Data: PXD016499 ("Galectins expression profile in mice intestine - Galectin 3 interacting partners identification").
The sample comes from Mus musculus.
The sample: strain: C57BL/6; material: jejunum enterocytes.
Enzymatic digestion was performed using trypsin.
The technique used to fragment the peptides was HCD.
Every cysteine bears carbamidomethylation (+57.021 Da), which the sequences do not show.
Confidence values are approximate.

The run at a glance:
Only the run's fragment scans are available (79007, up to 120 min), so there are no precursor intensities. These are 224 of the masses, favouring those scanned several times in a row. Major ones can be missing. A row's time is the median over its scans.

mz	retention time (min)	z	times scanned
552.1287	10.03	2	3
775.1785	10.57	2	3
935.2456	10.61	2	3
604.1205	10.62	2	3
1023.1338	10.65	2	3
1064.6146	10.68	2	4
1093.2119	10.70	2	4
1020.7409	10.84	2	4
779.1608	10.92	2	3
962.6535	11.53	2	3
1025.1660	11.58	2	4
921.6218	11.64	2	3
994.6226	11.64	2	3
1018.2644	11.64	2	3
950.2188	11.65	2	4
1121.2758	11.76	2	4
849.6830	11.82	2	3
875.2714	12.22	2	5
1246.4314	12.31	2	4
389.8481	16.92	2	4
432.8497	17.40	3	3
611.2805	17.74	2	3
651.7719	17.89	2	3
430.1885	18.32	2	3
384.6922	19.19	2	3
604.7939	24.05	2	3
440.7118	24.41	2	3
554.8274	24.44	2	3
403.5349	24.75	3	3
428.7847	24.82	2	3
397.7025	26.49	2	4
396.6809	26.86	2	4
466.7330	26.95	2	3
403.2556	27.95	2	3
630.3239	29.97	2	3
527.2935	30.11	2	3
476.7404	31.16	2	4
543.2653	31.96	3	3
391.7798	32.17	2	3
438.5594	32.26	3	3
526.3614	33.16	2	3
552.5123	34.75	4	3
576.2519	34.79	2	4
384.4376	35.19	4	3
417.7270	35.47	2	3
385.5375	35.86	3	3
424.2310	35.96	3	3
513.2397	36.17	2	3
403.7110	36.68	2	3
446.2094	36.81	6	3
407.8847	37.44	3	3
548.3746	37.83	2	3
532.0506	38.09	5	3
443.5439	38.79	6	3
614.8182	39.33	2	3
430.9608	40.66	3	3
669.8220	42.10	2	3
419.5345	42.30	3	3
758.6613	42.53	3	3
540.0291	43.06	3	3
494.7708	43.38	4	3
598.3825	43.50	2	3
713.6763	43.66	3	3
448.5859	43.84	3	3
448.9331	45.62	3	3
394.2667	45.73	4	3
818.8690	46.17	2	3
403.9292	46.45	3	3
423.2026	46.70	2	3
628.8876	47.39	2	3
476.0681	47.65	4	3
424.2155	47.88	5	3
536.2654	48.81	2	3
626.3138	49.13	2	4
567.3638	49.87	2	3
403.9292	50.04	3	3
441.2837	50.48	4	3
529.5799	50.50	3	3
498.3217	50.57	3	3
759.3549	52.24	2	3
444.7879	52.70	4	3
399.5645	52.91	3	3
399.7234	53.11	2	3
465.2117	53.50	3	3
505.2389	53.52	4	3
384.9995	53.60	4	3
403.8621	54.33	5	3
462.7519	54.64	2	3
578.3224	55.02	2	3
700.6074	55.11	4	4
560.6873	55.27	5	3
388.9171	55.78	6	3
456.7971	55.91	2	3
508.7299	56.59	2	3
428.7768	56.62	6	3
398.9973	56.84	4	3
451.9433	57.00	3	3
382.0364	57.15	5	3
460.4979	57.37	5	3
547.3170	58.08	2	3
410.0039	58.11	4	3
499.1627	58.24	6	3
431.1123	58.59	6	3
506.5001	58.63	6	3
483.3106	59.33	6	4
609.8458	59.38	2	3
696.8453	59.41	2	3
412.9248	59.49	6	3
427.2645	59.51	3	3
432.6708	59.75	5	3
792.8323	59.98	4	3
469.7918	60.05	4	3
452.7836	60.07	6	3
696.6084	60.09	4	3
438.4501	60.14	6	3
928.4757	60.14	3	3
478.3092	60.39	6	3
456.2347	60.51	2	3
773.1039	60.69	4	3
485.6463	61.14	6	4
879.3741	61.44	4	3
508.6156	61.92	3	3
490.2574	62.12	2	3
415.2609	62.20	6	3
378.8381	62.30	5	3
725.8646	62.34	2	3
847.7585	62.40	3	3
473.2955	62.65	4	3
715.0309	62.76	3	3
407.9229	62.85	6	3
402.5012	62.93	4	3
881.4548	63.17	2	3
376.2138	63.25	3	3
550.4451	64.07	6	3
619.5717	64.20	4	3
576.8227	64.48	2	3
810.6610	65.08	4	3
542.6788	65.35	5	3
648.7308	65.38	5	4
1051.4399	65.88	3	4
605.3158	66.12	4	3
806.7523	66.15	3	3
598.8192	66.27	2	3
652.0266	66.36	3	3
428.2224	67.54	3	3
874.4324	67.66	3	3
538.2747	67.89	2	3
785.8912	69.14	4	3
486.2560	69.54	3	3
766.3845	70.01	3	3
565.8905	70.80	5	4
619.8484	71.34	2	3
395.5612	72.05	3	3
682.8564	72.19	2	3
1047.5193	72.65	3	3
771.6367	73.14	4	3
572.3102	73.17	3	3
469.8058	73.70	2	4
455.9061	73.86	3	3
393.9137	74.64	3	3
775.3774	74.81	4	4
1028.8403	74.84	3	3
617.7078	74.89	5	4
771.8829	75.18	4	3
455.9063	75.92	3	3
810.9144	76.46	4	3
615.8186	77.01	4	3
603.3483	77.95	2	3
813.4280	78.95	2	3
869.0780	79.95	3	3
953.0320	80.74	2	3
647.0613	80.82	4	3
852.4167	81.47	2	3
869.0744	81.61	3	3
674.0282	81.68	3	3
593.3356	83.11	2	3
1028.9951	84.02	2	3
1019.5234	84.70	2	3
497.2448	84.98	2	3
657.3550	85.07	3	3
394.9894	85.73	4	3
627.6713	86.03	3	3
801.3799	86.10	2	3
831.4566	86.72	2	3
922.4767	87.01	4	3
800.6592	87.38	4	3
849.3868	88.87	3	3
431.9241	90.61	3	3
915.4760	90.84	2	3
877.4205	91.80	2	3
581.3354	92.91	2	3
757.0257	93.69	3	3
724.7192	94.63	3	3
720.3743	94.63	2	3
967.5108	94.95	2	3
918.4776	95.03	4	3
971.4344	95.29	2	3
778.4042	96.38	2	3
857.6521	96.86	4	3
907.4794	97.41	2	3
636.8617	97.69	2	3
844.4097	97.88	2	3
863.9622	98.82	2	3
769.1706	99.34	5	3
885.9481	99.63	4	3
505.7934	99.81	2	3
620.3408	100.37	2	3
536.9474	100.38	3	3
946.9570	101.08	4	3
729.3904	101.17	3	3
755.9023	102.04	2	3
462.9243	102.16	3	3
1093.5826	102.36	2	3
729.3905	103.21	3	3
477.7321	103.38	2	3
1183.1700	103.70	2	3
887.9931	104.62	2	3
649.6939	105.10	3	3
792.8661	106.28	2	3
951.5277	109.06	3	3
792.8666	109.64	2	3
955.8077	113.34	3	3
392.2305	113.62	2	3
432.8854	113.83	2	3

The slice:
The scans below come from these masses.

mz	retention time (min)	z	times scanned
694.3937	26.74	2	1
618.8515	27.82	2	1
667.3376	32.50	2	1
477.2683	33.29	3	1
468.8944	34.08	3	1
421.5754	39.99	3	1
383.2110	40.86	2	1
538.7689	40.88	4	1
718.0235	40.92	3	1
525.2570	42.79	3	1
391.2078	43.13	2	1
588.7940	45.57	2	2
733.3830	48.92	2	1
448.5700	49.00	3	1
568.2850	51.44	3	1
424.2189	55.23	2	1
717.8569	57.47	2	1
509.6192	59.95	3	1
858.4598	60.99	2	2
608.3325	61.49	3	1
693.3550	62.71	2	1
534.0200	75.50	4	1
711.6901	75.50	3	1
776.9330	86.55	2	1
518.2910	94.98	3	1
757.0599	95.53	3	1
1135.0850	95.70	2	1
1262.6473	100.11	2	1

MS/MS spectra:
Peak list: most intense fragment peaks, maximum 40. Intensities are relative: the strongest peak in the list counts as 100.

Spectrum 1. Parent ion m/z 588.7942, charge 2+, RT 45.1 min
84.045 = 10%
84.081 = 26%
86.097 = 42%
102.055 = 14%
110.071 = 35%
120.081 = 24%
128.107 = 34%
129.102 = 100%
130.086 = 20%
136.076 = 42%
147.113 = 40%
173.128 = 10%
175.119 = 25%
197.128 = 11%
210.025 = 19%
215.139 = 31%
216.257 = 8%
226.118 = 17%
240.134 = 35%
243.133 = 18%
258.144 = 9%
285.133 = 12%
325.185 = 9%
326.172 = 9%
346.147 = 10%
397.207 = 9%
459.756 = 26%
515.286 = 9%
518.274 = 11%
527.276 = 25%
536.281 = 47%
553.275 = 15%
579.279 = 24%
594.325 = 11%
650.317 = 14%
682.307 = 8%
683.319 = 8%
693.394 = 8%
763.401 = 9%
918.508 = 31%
Peak assignments: no ion series assigned
Assignment: no confident match

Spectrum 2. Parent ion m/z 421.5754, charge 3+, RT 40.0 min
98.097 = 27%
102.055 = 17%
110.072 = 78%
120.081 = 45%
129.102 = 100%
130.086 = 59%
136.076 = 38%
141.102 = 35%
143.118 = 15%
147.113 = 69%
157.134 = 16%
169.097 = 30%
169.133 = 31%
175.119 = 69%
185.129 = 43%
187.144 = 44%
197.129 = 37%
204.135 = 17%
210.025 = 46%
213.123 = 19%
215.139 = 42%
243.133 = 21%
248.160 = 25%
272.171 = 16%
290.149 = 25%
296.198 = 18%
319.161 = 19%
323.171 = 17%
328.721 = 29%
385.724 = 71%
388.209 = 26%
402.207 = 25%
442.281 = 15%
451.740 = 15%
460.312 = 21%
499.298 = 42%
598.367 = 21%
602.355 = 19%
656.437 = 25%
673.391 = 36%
Peak assignments: 147.113 -> y1+ | 248.160 -> y2+ | 460.312 -> y4+ | 656.437 -> y6+ | 328.721 -> y6++ | 213.123 -> b2+ | 402.207 -> b7++ | 451.740 -> b8++ | 129.102 -> y1-H2O+ | 130.086 -> y1-NH3+ | 323.171 -> b3-H2O+ | 98.097 -> a1+ | 185.129 -> a2+ | 296.198 -> int PVV | 102.055 -> Imm-E | 110.072 -> Imm-H
Assignment: [Delta:H(2)C(2)]-VSQEHPVVLTK, probability 80%

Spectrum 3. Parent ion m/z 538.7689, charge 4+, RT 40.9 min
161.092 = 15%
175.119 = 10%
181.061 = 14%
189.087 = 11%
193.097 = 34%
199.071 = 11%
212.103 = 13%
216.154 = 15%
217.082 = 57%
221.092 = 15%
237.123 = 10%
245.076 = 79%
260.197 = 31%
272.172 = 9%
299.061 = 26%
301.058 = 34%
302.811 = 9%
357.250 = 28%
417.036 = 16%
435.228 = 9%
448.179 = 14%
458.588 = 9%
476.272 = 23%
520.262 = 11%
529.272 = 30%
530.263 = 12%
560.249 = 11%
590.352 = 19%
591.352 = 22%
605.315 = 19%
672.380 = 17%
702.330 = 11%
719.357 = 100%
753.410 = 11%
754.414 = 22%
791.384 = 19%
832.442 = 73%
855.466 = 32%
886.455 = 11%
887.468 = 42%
Peak assignments: 260.197 -> y2+ | 357.250 -> y3+ | 272.172 -> y7+++ | 560.249 -> b9-H2O++
Assignment: [Acetyl]-M[Oxidation]EHHCGLITSNKETVPLK, probability 60%
Likely co-fragmented peptide: DEINETDLK, charge 2, m/z 538.76; its peaks: 245.076 -> b2+ | 476.272 -> y4+ | 605.315 -> y5+ | 719.357 -> y6+ | 832.442 -> y7+

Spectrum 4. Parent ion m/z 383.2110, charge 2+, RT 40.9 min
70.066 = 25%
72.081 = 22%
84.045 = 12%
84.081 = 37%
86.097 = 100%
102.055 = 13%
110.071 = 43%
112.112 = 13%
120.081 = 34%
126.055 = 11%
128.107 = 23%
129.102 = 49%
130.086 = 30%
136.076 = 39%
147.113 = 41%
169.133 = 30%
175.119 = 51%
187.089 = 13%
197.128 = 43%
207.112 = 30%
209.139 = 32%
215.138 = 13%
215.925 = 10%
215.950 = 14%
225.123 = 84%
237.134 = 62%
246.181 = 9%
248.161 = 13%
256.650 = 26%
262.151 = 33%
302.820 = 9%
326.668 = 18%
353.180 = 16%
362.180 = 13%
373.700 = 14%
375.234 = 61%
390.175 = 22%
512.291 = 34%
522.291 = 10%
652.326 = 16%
Peak assignments: no ion series assigned
Assignment: none found

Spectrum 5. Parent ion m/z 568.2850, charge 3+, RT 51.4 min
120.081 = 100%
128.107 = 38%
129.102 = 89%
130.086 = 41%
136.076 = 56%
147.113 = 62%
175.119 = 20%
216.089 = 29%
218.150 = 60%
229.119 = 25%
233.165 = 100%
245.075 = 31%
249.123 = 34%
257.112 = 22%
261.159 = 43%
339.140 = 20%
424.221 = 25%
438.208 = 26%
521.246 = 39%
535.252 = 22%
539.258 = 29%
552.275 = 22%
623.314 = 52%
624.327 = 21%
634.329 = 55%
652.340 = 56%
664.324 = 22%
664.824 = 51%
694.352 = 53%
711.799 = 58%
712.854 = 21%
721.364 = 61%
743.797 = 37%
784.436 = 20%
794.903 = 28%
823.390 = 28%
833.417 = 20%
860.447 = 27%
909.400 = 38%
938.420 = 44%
Peak assignments: 147.113 -> y1+ | 424.221 -> y3+ | 552.275 -> y4+ | 623.314 -> y5+ | 694.352 -> y6+ | 823.390 -> y7+ | 938.420 -> y8+ | 339.140 -> b3+ | 438.208 -> b4+ | 539.258 -> b5+ | 652.340 -> b6+ | 129.102 -> y1-H2O+ | 130.086 -> y1-NH3+ | 535.252 -> y4-NH3+ | 521.246 -> b5-H2O+ | 634.329 -> b6-H2O+ | 229.119 -> int ID | 245.075 -> int DE | 136.076 -> Imm-Y
Assignment: SHNVTLIDEAAQNYK, probability 99%

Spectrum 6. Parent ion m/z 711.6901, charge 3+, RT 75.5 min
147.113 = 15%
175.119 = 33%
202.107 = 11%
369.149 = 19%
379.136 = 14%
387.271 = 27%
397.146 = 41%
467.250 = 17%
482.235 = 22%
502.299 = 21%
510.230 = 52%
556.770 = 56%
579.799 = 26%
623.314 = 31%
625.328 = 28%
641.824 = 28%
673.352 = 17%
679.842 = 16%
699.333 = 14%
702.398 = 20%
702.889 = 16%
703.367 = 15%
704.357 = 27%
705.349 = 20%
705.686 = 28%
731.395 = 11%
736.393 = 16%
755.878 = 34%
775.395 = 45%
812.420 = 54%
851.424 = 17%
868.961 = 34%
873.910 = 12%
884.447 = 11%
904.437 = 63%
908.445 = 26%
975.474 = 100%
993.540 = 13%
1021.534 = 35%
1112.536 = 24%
Peak assignments: 175.119 -> y1+ | 387.271 -> y3+ | 502.299 -> y4+ | 704.357 -> y6+ | 775.395 -> y7+ | 904.437 -> y8+ | 975.474 -> y9+ | 1112.536 -> y10+ | 556.770 -> y10++ | 641.824 -> y12++ | 699.333 -> y13++ | 755.878 -> y14++ | 812.420 -> y15++ | 868.961 -> y16++ | 625.328 -> y17+++ | 673.352 -> y19+++ | 397.146 -> b4+ | 510.230 -> b5+ | 623.314 -> b6+ | 736.393 -> b7+ | 851.424 -> b8+ | 908.445 -> b9+ | 1021.534 -> b10+ | 579.799 -> b11++ | 679.842 -> b13++ | 379.136 -> b4-H2O+ | 369.149 -> a4+ | 482.235 -> a5+ | 993.540 -> a10+ | 705.686 -> precursor-H2O+++
Assignment: DGSHLIIDGLHAEASDDLVR, probability 99%

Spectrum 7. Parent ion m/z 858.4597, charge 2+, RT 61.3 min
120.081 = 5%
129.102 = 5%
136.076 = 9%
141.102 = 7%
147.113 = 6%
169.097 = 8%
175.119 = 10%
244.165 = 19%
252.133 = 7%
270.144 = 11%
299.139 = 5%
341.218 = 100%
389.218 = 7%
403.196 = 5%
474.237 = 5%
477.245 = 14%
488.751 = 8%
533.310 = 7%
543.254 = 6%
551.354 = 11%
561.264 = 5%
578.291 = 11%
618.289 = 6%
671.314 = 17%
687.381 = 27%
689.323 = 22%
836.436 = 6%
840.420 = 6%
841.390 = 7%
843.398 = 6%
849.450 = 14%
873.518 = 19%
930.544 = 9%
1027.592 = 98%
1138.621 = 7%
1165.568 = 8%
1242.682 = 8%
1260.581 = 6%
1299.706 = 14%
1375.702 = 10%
Peak assignments: 147.113 -> y1+ | 244.165 -> y2+ | 341.218 -> y3+ | 551.354 -> y5+ | 873.518 -> y8+ | 930.544 -> y9+ | 1027.592 -> y10+ | 1242.682 -> y12+ | 1299.706 -> y13+ | 169.097 -> b2+ | 270.144 -> b3+ | 474.237 -> b5+ | 561.264 -> b6+ | 689.323 -> b7+ | 843.398 -> b9+ | 1165.568 -> b12+ | 1375.702 -> b14+ | 129.102 -> y1-H2O+ | 1138.621 -> y11-NH3+ | 252.133 -> b3-H2O+ | 543.254 -> b6-H2O+ | 671.314 -> b7-H2O+ | 141.102 -> a2+ | 849.450 -> precursor-H2O++ | 403.196 -> int PTFG | 477.245 -> int PGPPQ | 533.310 -> int PPQPL | 618.289 -> int PTFGSQ | 120.081 -> Imm-F
Assignment: APTFGSQPGPPQPLPPK, probability 98%

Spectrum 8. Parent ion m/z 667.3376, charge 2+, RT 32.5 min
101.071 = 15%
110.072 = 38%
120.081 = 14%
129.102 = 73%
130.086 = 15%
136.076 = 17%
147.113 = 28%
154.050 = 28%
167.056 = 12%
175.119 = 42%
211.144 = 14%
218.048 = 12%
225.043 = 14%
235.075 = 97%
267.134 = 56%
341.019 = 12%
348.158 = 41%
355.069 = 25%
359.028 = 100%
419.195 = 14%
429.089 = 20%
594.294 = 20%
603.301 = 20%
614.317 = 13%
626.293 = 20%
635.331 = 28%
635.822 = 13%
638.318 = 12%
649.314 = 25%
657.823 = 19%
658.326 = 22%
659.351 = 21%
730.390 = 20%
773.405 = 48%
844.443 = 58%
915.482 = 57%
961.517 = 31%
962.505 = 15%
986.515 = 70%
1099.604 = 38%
Peak assignments: 175.119 -> y1+ | 773.405 -> y6+ | 844.443 -> y7+ | 915.482 -> y8+ | 986.515 -> y9+ | 1099.604 -> y10+ | 235.075 -> b2+ | 348.158 -> b3+ | 419.195 -> b4+ | 658.326 -> precursor-H2O++ | 101.071 -> Imm-Q | 110.072 -> Imm-H | 136.076 -> Imm-Y
Assignment: SM[Oxidation]IAAAGYQHIR, probability 99%

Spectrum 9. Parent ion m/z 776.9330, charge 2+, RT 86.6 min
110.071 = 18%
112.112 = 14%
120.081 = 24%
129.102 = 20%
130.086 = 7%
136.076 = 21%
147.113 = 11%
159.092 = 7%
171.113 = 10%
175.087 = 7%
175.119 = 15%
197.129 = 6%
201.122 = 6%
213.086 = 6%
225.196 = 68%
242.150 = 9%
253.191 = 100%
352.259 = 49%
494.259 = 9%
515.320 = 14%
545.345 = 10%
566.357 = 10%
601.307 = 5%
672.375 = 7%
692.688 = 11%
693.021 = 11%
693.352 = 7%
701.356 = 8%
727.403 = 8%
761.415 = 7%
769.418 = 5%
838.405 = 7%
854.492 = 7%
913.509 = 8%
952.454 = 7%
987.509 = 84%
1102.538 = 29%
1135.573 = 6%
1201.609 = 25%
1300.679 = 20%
Peak assignments: 147.113 -> y1+ | 545.345 -> y4+ | 761.415 -> y6+ | 987.509 -> y8+ | 494.259 -> y8++ | 1102.538 -> y9+ | 1201.609 -> y10+ | 601.307 -> y10++ | 1300.679 -> y11+ | 253.191 -> b2+ | 352.259 -> b3+ | 566.357 -> b5+ | 129.102 -> y1-H2O+ | 130.086 -> y1-NH3+ | 112.112 -> a1+ | 225.196 -> a2+ | 213.086 -> int DP
Assignment: [Delta:H(2)C(2)]-LLVVDPETDERLK, probability 80%

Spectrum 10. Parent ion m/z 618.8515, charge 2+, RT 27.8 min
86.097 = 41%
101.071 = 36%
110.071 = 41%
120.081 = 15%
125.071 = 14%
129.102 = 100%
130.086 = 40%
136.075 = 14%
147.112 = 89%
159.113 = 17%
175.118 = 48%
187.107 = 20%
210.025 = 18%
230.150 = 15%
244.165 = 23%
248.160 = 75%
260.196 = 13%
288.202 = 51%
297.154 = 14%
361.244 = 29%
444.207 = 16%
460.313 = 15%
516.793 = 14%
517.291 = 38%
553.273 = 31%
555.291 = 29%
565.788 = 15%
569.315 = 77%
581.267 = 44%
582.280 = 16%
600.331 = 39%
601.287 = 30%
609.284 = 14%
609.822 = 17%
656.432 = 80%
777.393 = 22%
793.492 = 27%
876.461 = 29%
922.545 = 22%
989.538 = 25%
Peak assignments: 147.112 -> y1+ | 248.160 -> y2+ | 361.244 -> y3+ | 460.313 -> y4+ | 656.432 -> y6+ | 793.492 -> y7+ | 922.545 -> y8+ | 569.315 -> y10++ | 187.107 -> b2+ | 444.207 -> b4+ | 581.267 -> b5+ | 777.393 -> b7+ | 876.461 -> b8+ | 989.538 -> b9+ | 129.102 -> y1-H2O+ | 130.086 -> y1-NH3+ | 230.150 -> y2-H2O+ | 516.793 -> y9-H2O++ | 517.291 -> y9-NH3++ | 297.154 -> b3-H2O+ | 159.113 -> a2+ | 553.273 -> a5+ | 86.097 -> Imm-L/I | 101.071 -> Imm-Q | 110.071 -> Imm-H
Assignment: VSQEHPVVLTK, probability 99%

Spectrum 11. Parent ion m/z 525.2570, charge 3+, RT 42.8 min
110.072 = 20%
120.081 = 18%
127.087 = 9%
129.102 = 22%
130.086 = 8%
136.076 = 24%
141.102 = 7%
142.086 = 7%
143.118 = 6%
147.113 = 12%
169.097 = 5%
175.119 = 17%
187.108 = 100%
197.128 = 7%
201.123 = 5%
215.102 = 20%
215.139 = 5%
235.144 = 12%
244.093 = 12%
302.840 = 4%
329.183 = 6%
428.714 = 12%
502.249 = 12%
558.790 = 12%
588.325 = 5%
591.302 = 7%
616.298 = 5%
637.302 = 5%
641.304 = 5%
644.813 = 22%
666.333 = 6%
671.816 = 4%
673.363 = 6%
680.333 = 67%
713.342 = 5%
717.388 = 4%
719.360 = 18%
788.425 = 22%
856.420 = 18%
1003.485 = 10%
Peak assignments: 175.119 -> y1+ | 591.302 -> y4+ | 719.360 -> y5+ | 856.420 -> y6+ | 428.714 -> y6++ | 1003.485 -> y7+ | 502.249 -> y7++ | 558.790 -> y8++ | 616.298 -> y9++ | 644.813 -> y10++ | 680.333 -> y11++ | 215.102 -> b2+ | 671.816 -> y11-NH3++ | 187.108 -> a2+ | 244.093 -> int AGD | 110.072 -> Imm-H | 120.081 -> Imm-F
Assignment: DVAGDIFHQQCKR, probability 99%

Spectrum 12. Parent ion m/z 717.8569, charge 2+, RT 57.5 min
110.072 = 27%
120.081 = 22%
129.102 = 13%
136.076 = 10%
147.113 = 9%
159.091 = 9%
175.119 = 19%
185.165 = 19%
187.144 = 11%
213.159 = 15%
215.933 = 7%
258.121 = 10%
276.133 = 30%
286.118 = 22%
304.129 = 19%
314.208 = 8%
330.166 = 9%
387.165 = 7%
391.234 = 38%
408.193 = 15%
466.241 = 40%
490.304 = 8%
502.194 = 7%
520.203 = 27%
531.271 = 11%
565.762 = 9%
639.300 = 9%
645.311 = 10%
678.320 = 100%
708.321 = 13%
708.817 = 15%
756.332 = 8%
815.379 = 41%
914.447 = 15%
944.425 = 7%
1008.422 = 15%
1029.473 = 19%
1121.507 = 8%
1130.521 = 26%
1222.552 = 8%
Peak assignments: 175.119 -> y1+ | 531.271 -> y4+ | 645.311 -> y5+ | 1008.422 -> y8+ | 1121.507 -> y9+ | 1222.552 -> y10+ | 213.159 -> b2+ | 314.208 -> b3+ | 944.425 -> y8-CH4SO+ | 185.165 -> a2+
Assignment: VLTLDTM[Oxidation]NPCVR, probability 99%

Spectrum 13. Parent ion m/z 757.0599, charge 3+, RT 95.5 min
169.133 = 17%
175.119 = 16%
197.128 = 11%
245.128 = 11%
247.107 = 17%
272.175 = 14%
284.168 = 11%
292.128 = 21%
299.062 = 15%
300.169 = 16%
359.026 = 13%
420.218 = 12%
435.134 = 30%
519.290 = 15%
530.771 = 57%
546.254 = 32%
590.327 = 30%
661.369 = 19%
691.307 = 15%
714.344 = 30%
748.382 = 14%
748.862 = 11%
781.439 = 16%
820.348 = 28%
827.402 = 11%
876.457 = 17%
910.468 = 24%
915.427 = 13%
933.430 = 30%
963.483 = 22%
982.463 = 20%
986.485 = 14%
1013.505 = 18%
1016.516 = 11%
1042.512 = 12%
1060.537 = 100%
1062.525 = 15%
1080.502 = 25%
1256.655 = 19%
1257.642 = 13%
Peak assignments: 175.119 -> y1+ | 420.218 -> y4+ | 519.290 -> y5+ | 590.327 -> y6+ | 661.369 -> y7+ | 876.457 -> y9+ | 963.483 -> y10+ | 1060.537 -> y11+ | 530.771 -> y11++ | 1256.655 -> y13+ | 300.169 -> b2+ | 1013.505 -> b9+ | 1042.512 -> y11-H2O+ | 827.402 -> b7-H2O+ | 272.175 -> a2+ | 169.133 -> int PV-CO | 197.128 -> int PV | 245.128 -> int PF | 546.254 -> int PFVSD
Assignment: LWPFVSDPAPVPSSQAAVSSAR, probability 90%

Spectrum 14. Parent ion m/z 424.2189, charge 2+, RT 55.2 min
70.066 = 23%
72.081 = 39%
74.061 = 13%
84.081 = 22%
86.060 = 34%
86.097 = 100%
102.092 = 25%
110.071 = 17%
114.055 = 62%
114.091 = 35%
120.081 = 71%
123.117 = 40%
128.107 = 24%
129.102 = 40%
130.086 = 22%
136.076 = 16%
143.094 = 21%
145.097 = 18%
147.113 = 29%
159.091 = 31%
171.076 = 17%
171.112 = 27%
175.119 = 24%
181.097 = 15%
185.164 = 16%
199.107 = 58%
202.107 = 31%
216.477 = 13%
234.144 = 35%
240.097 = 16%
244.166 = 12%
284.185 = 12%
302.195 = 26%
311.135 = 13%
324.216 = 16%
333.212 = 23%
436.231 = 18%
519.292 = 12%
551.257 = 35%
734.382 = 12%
Peak assignments: 147.113 -> y1+ | 234.144 -> y2+ | 333.212 -> y3+ | 519.292 -> y4+ | 734.382 -> y7+ | 114.055 -> b1+ | 171.076 -> b2+ | 129.102 -> y1-H2O+ | 130.086 -> y1-NH3+ | 240.097 -> b3-H2O+ | 311.135 -> b4-H2O+ | 86.060 -> a1+ | 72.081 -> Imm-V | 84.081 -> Imm-K-NH3 | 159.091 -> Imm-W
Assignment: [Acetyl]-AGSAWVSK, probability 99%

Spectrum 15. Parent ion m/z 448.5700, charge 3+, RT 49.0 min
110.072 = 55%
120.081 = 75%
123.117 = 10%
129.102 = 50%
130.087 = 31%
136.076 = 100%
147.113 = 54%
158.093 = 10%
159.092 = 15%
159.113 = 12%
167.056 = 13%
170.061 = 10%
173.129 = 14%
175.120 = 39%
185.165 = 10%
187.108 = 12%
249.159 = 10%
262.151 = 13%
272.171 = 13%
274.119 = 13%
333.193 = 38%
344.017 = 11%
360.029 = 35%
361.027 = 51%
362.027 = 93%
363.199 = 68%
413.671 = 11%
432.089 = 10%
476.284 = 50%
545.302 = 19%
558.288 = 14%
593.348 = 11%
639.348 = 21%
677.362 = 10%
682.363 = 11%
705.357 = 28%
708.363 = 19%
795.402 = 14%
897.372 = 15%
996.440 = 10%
Peak assignments: 175.120 -> y1+ | 262.151 -> y2+ | 363.199 -> y3+ | 476.284 -> y4+ | 639.348 -> y5+ | 558.288 -> b6+ | 705.357 -> b7+ | 158.093 -> y1-NH3+ | 677.362 -> a7+ | 120.081 -> Imm-F | 136.076 -> Imm-Y
Assignment: KLDSGGFYITSR, probability 99%

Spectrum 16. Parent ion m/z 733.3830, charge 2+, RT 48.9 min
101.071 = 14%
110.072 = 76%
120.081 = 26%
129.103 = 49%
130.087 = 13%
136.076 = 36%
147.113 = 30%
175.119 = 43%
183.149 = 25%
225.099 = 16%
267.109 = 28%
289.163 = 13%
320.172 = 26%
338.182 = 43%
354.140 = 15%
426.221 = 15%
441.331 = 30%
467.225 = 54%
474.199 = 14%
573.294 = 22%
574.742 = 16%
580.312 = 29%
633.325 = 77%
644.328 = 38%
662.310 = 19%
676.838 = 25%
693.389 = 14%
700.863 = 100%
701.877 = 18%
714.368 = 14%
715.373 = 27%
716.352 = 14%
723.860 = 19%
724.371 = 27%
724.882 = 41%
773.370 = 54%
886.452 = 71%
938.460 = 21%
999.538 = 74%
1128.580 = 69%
Peak assignments: 175.119 -> y1+ | 289.163 -> y2+ | 426.221 -> y3+ | 573.294 -> y4+ | 644.328 -> y5+ | 773.370 -> y6+ | 886.452 -> y7+ | 999.538 -> y8+ | 1128.580 -> y9+ | 633.325 -> y10++ | 676.838 -> y11++ | 338.182 -> b3+ | 467.225 -> b4+ | 580.312 -> b5+ | 693.389 -> b6+ | 320.172 -> b3-H2O+ | 724.371 -> precursor-H2O++ | 225.099 -> int SH | 267.109 -> int HE | 354.140 -> int SHE | 110.072 -> Imm-H | 120.081 -> Imm-F
Assignment: LSHELLEAFHNR, probability 99%

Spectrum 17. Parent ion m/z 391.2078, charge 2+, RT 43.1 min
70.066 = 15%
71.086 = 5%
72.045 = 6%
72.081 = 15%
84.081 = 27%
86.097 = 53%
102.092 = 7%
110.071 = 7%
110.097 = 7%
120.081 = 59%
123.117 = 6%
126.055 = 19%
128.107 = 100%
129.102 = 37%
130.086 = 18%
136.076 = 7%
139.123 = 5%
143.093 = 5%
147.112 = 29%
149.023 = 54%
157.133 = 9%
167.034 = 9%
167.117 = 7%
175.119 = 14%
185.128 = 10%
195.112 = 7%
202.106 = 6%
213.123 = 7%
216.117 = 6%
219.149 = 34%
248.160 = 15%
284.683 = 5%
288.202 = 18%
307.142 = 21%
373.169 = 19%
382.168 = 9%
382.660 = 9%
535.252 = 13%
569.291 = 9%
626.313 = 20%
Peak assignments: 147.112 -> y1+ | 248.160 -> y2+ | 569.291 -> y5+ | 626.313 -> y6+ | 213.123 -> b2+ | 129.102 -> y1-H2O+ | 130.086 -> y1-NH3+ | 195.112 -> b2-H2O+ | 128.107 -> a1+ | 185.128 -> a2+ | 84.081 -> Imm-K-NH3 | 86.097 -> Imm-L/I | 120.081 -> Imm-F
Assignment: [Acetyl]-LGSSFTK, probability 90%

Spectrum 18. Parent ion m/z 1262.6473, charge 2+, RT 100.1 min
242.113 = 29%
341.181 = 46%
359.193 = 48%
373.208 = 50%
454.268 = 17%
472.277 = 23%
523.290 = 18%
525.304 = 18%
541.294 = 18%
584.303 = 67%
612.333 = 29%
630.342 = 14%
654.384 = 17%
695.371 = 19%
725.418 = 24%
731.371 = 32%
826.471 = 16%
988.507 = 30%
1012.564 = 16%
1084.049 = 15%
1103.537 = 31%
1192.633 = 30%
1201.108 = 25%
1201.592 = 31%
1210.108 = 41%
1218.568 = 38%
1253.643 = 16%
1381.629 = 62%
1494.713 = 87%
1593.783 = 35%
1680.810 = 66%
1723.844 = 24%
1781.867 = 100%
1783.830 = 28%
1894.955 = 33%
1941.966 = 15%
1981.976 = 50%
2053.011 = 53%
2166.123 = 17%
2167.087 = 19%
Peak assignments: 373.208 -> y3+ | 584.303 -> y5+ | 731.371 -> y6+ | 988.507 -> y8+ | 1103.537 -> y9+ | 1218.568 -> y10+ | 1381.629 -> y11+ | 1494.713 -> y12+ | 1593.783 -> y13+ | 1680.810 -> y14+ | 1781.867 -> y15+ | 1894.955 -> y16+ | 1981.976 -> y17+ | 2053.011 -> y18+ | 359.193 -> b4+ | 472.277 -> b5+ | 630.342 -> b7+ | 242.113 -> b3-H2O+ | 341.181 -> b4-H2O+ | 454.268 -> b5-H2O+ | 525.304 -> b6-H2O+ | 612.333 -> b7-H2O+ | 725.418 -> b8-H2O+ | 826.471 -> b9-H2O+ | 1012.564 -> b11-H2O+ | 1253.643 -> precursor-H2O++
Assignment: GTTVIASLTSVLYDDKEFPNPEK, probability 99%

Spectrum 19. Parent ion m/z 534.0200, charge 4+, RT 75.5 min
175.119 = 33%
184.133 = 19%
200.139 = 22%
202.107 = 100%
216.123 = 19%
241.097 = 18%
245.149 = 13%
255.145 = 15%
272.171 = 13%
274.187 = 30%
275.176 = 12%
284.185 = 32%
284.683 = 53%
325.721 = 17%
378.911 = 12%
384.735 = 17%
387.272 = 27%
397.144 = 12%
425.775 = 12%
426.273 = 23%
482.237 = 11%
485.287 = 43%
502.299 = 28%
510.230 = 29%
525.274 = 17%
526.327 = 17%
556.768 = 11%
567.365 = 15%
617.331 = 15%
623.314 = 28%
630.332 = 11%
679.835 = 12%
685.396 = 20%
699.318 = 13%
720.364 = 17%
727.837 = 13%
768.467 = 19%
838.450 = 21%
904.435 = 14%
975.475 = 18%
Same neutral mass as scan 6, at another charge and at about the same time. Recurring here: scan 6's b6+, b13++, y1+, y3+, y4+, y8+, y9+ and y10++.
Peak assignments: 175.119 -> y1+ | 274.187 -> y2+ | 387.272 -> y3+ | 502.299 -> y4+ | 617.331 -> y5+ | 904.435 -> y8+ | 975.475 -> y9+ | 556.768 -> y10++ | 397.144 -> b4+ | 510.230 -> b5+ | 623.314 -> b6+ | 679.835 -> b13++ | 482.237 -> a5+
Assignment: DGSHLIIDGLHAEASDDLVR, probability 99%

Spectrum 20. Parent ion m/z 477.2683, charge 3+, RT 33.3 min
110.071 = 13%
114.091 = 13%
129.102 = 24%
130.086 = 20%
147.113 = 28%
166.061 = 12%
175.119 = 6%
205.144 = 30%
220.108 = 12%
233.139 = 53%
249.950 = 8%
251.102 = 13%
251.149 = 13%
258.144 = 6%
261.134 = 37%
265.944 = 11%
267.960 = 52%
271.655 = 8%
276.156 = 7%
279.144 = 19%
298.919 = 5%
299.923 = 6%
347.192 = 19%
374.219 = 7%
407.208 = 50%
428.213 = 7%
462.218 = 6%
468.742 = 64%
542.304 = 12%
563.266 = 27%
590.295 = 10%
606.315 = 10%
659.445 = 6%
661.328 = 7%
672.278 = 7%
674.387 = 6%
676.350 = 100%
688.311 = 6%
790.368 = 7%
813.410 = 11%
Peak assignments: 147.113 -> y1+ | 276.156 -> y2+ | 129.102 -> y1-H2O+ | 130.086 -> y1-NH3+ | 258.144 -> y2-H2O+
Assignment: QRAEAERVLTEK, probability 15%; alternatively [Acetyl]-KSPDSDVAVTLKK, probability 15%; alternatively K[Acetyl]SPDSDVAVTLKK, probability 5%

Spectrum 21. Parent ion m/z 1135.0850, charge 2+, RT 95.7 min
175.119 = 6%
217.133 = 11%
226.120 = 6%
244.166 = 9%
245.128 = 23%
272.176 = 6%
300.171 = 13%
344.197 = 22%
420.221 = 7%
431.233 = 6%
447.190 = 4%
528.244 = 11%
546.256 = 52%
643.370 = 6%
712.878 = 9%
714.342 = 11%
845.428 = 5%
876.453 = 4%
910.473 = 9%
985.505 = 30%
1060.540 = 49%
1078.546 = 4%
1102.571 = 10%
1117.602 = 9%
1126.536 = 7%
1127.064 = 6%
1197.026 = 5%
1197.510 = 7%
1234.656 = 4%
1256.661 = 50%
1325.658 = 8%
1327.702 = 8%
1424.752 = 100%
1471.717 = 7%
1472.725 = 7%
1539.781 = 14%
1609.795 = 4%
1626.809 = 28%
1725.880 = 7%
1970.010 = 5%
The same neutral mass as scan 13, at another charge and at about the same time. Recurring here: that scan's b2+, y1+, y4+, y9+, y11+ and y13+.
Peak assignments: 175.119 -> y1+ | 420.221 -> y4+ | 876.453 -> y9+ | 1060.540 -> y11+ | 1256.661 -> y13+ | 1327.702 -> y14+ | 1424.752 -> y15+ | 712.878 -> y15++ | 1539.781 -> y16+ | 1626.809 -> y17+ | 1725.880 -> y18+ | 1970.010 -> y20+ | 985.505 -> y20++ | 1078.546 -> y21++ | 300.171 -> b2+ | 845.428 -> b7+ | 1609.795 -> y17-NH3+ | 272.176 -> a2+ | 217.133 -> int PF-CO | 245.128 -> int PF | 344.197 -> int PFV | 431.233 -> int PFVS | 546.256 -> int PFVSD
Assignment: LWPFVSDPAPVPSSQAAVSSAR, probability 99%

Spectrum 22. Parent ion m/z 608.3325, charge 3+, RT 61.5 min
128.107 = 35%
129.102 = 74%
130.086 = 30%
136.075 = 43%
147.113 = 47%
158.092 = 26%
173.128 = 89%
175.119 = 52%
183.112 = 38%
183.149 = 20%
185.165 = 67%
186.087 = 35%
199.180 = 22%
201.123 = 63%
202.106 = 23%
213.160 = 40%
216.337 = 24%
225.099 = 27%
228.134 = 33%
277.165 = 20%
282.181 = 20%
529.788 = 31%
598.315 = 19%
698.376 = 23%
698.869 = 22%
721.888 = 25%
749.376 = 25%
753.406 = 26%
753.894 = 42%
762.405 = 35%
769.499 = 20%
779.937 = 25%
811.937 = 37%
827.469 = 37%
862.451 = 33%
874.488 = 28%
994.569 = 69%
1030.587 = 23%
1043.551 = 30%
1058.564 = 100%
Peak assignments: 175.119 -> y1+ | 1058.564 -> y9+ | 529.788 -> y9++ | 598.315 -> y10++ | 698.376 -> y12++ | 762.405 -> y13++ | 811.937 -> y14++ | 201.123 -> b2+ | 158.092 -> y1-NH3+ | 994.569 -> y9-CH4SO+ | 753.894 -> y13-NH3++ | 779.937 -> y14-CH4SO++ | 183.112 -> b2-H2O+ | 282.181 -> b3-H2O+ | 173.128 -> a2+ | 185.165 -> int LV-CO | 213.160 -> int LV | 225.099 -> int SH | 228.134 -> int VQ
Assignment: VTVQLSHPADM[Oxidation]QLVLR, probability 90%

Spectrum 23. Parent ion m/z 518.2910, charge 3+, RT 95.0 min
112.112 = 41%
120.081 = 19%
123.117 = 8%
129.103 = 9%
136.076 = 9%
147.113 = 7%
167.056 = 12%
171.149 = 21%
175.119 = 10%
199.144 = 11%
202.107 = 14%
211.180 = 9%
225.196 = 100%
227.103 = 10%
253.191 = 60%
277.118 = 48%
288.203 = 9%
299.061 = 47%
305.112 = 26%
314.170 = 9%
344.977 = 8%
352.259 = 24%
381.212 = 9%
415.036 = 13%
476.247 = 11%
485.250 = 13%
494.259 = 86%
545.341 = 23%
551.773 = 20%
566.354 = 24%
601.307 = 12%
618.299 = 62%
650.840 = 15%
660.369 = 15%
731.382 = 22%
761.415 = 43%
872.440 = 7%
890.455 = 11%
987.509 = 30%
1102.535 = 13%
Peak assignments: 147.113 -> y1+ | 545.341 -> y4+ | 660.369 -> y5+ | 761.415 -> y6+ | 381.212 -> y6++ | 890.455 -> y7+ | 987.509 -> y8+ | 494.259 -> y8++ | 1102.535 -> y9+ | 551.773 -> y9++ | 601.307 -> y10++ | 650.840 -> y11++ | 253.191 -> b2+ | 352.259 -> b3+ | 566.354 -> b5+ | 129.103 -> y1-H2O+ | 872.440 -> y7-H2O+ | 485.250 -> y8-H2O++ | 112.112 -> a1+ | 225.196 -> a2+ | 171.149 -> int VV-CO | 199.144 -> int VV | 227.103 -> int PE | 314.170 -> int VVD
Assignment: [Delta:H(2)C(2)]-LLVVDPETDERLK, probability 85%

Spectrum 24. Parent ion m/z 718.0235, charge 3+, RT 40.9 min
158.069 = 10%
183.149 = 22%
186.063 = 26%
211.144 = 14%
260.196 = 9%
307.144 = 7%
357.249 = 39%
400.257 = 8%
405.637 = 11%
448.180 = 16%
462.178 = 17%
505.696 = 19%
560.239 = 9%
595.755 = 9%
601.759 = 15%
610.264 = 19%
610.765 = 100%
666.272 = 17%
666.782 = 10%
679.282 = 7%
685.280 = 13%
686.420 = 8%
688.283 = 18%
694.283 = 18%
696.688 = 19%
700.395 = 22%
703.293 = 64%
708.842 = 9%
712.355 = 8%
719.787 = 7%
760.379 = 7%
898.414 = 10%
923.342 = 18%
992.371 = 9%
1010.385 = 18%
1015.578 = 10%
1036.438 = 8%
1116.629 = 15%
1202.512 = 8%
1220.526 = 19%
Peak assignments: 260.196 -> y2+ | 357.249 -> y3+ | 686.420 -> y6+ | 1015.578 -> y9+ | 1116.629 -> y10+ | 405.637 -> b6++ | 923.342 -> b7+ | 462.178 -> b7++ | 1036.438 -> b8+ | 898.414 -> b15++ | 560.239 -> b9-H2O++ | 696.688 -> precursor-CH4SO+++ | 712.355 -> precursor-NH3+++
Assignment: [Acetyl]-M[Oxidation]EHHCGLITSNKETVPLK, probability 90%

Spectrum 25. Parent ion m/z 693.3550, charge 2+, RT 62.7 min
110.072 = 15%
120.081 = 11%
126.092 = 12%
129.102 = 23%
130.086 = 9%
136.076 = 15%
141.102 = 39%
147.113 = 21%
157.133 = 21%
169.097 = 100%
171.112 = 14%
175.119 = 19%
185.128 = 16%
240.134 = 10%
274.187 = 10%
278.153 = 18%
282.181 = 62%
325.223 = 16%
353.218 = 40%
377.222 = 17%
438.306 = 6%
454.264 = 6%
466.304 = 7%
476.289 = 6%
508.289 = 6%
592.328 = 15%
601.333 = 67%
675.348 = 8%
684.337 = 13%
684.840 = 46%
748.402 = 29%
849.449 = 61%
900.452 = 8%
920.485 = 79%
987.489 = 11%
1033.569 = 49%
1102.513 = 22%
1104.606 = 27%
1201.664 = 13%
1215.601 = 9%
Peak assignments: 175.119 -> y1+ | 476.289 -> y4+ | 900.452 -> y8+ | 987.489 -> y9+ | 1102.513 -> y10+ | 1215.601 -> y11+ | 171.112 -> b1+ | 684.840 -> precursor-NH3++ | 120.081 -> Imm-F | 136.076 -> Imm-Y
Assignment: [Acetyl]-KLDSGGFYITSR, probability 70%

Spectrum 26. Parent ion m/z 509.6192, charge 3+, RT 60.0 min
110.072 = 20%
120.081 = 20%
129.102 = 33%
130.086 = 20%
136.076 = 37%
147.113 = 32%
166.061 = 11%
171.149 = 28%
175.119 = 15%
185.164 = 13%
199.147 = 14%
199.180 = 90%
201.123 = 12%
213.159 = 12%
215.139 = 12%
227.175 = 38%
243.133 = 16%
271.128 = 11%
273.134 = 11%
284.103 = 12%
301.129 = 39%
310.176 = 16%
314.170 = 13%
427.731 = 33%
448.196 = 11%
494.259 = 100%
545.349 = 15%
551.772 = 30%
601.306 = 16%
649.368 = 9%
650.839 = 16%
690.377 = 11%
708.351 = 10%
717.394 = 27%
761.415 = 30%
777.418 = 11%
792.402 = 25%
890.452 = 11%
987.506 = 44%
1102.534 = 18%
Compared with scan 23, the neutral mass is about 26.02 Da lighter. The peaks in common include that scan's y6+, y7+, y8+, y8++, y9+, y9++, y10++ and y11++. Shifted by that mass: that scan's b2+ to 227.175.
Peak assignments: 147.113 -> y1+ | 761.415 -> y6+ | 890.452 -> y7+ | 987.506 -> y8+ | 494.259 -> y8++ | 1102.534 -> y9+ | 551.772 -> y9++ | 601.306 -> y10++ | 650.839 -> y11++ | 227.175 -> b2+ | 129.102 -> y1-H2O+ | 130.086 -> y1-NH3+ | 199.180 -> a2+ | 185.164 -> int LV-CO | 213.159 -> int LV | 314.170 -> int VVD
Assignment: LLVVDPETDERLK, probability 99%

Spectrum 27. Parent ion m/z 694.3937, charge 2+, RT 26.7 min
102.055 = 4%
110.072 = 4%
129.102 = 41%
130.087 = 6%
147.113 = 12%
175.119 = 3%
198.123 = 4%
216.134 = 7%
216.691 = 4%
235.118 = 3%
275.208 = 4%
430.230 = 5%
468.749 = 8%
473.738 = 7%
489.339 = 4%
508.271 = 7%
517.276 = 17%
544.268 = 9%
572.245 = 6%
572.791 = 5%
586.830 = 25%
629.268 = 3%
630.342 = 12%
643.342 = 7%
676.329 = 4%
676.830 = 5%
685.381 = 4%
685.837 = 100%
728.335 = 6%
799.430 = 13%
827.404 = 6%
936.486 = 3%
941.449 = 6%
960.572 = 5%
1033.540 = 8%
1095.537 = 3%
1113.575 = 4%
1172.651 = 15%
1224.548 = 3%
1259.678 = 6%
Peak assignments: 147.113 -> y1+ | 275.208 -> y2+ | 489.339 -> y4+ | 960.572 -> y9+ | 1172.651 -> y11+ | 586.830 -> y11++ | 1259.678 -> y12+ | 630.342 -> y12++ | 216.134 -> b2+ | 1113.575 -> b11+ | 129.102 -> y1-H2O+ | 130.087 -> y1-NH3+ | 198.123 -> b2-H2O+ | 685.381 -> precursor-H2O++
Assignment: KSPDSDVAVTLKK, probability 99%
Likely co-fragmented peptide: EPEPHGVVGGPGEK, charge 2, m/z 694.84; its peaks: 430.230 -> y4+ | 544.268 -> y6+ | 643.342 -> y7+ | 799.430 -> y9+ | 936.486 -> y10+ | 1033.540 -> y11+

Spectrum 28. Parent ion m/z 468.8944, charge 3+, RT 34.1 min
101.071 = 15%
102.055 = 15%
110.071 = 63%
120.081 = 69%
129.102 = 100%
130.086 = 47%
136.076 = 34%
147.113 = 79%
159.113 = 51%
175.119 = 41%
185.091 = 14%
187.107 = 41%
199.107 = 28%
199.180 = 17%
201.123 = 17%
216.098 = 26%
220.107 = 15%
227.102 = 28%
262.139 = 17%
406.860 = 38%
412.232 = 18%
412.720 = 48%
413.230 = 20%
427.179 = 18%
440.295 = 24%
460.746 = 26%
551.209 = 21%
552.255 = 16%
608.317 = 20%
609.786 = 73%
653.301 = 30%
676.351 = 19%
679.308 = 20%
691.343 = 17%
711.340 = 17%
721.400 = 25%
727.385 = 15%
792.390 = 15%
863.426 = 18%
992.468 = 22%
Peak assignments: 147.113 -> y1+ | 262.139 -> y2+ | 551.209 -> y4+ | 679.308 -> y5+ | 792.390 -> y6+ | 863.426 -> y7+ | 992.468 -> y8+ | 609.786 -> y10++ | 406.860 -> y10+++ | 653.301 -> y11++ | 187.107 -> b2+ | 129.102 -> y1-H2O+ | 130.086 -> y1-NH3+ | 552.255 -> y9-H2O++ | 159.113 -> a2+ | 427.179 -> int PEEA | 102.055 -> Imm-E
Assignment: VSPEEAIKCEDK, probability 99%

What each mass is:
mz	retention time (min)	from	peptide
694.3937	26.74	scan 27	KSPDSDVAVTLKK
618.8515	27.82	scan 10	VSQEHPVVLTK
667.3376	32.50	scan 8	SM[Oxidation]IAAAGYQHIR
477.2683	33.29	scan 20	QRAEAERVLTEK (only a guess)
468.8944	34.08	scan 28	VSPEEAIKCEDK
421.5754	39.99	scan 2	[Delta:H(2)C(2)]-VSQEHPVVLTK (uncertain)
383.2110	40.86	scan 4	unknown
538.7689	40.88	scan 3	[Acetyl]-M[Oxidation]EHHCGLITSNKETVPLK (uncertain)
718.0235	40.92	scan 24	[Acetyl]-M[Oxidation]EHHCGLITSNKETVPLK
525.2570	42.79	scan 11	DVAGDIFHQQCKR
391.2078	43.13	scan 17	[Acetyl]-LGSSFTK
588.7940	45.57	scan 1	unknown
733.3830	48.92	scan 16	LSHELLEAFHNR
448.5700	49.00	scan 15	KLDSGGFYITSR
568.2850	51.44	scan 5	SHNVTLIDEAAQNYK
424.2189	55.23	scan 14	[Acetyl]-AGSAWVSK
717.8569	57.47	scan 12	VLTLDTM[Oxidation]NPCVR
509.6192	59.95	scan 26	LLVVDPETDERLK
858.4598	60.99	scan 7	APTFGSQPGPPQPLPPK
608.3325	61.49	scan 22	VTVQLSHPADM[Oxidation]QLVLR
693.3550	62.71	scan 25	[Acetyl]-KLDSGGFYITSR (uncertain)
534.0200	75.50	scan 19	DGSHLIIDGLHAEASDDLVR
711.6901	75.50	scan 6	DGSHLIIDGLHAEASDDLVR
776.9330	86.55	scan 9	[Delta:H(2)C(2)]-LLVVDPETDERLK (uncertain)
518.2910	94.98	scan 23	[Delta:H(2)C(2)]-LLVVDPETDERLK
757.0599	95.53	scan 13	LWPFVSDPAPVPSSQAAVSSAR
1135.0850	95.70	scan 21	LWPFVSDPAPVPSSQAAVSSAR
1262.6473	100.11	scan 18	GTTVIASLTSVLYDDKEFPNPEK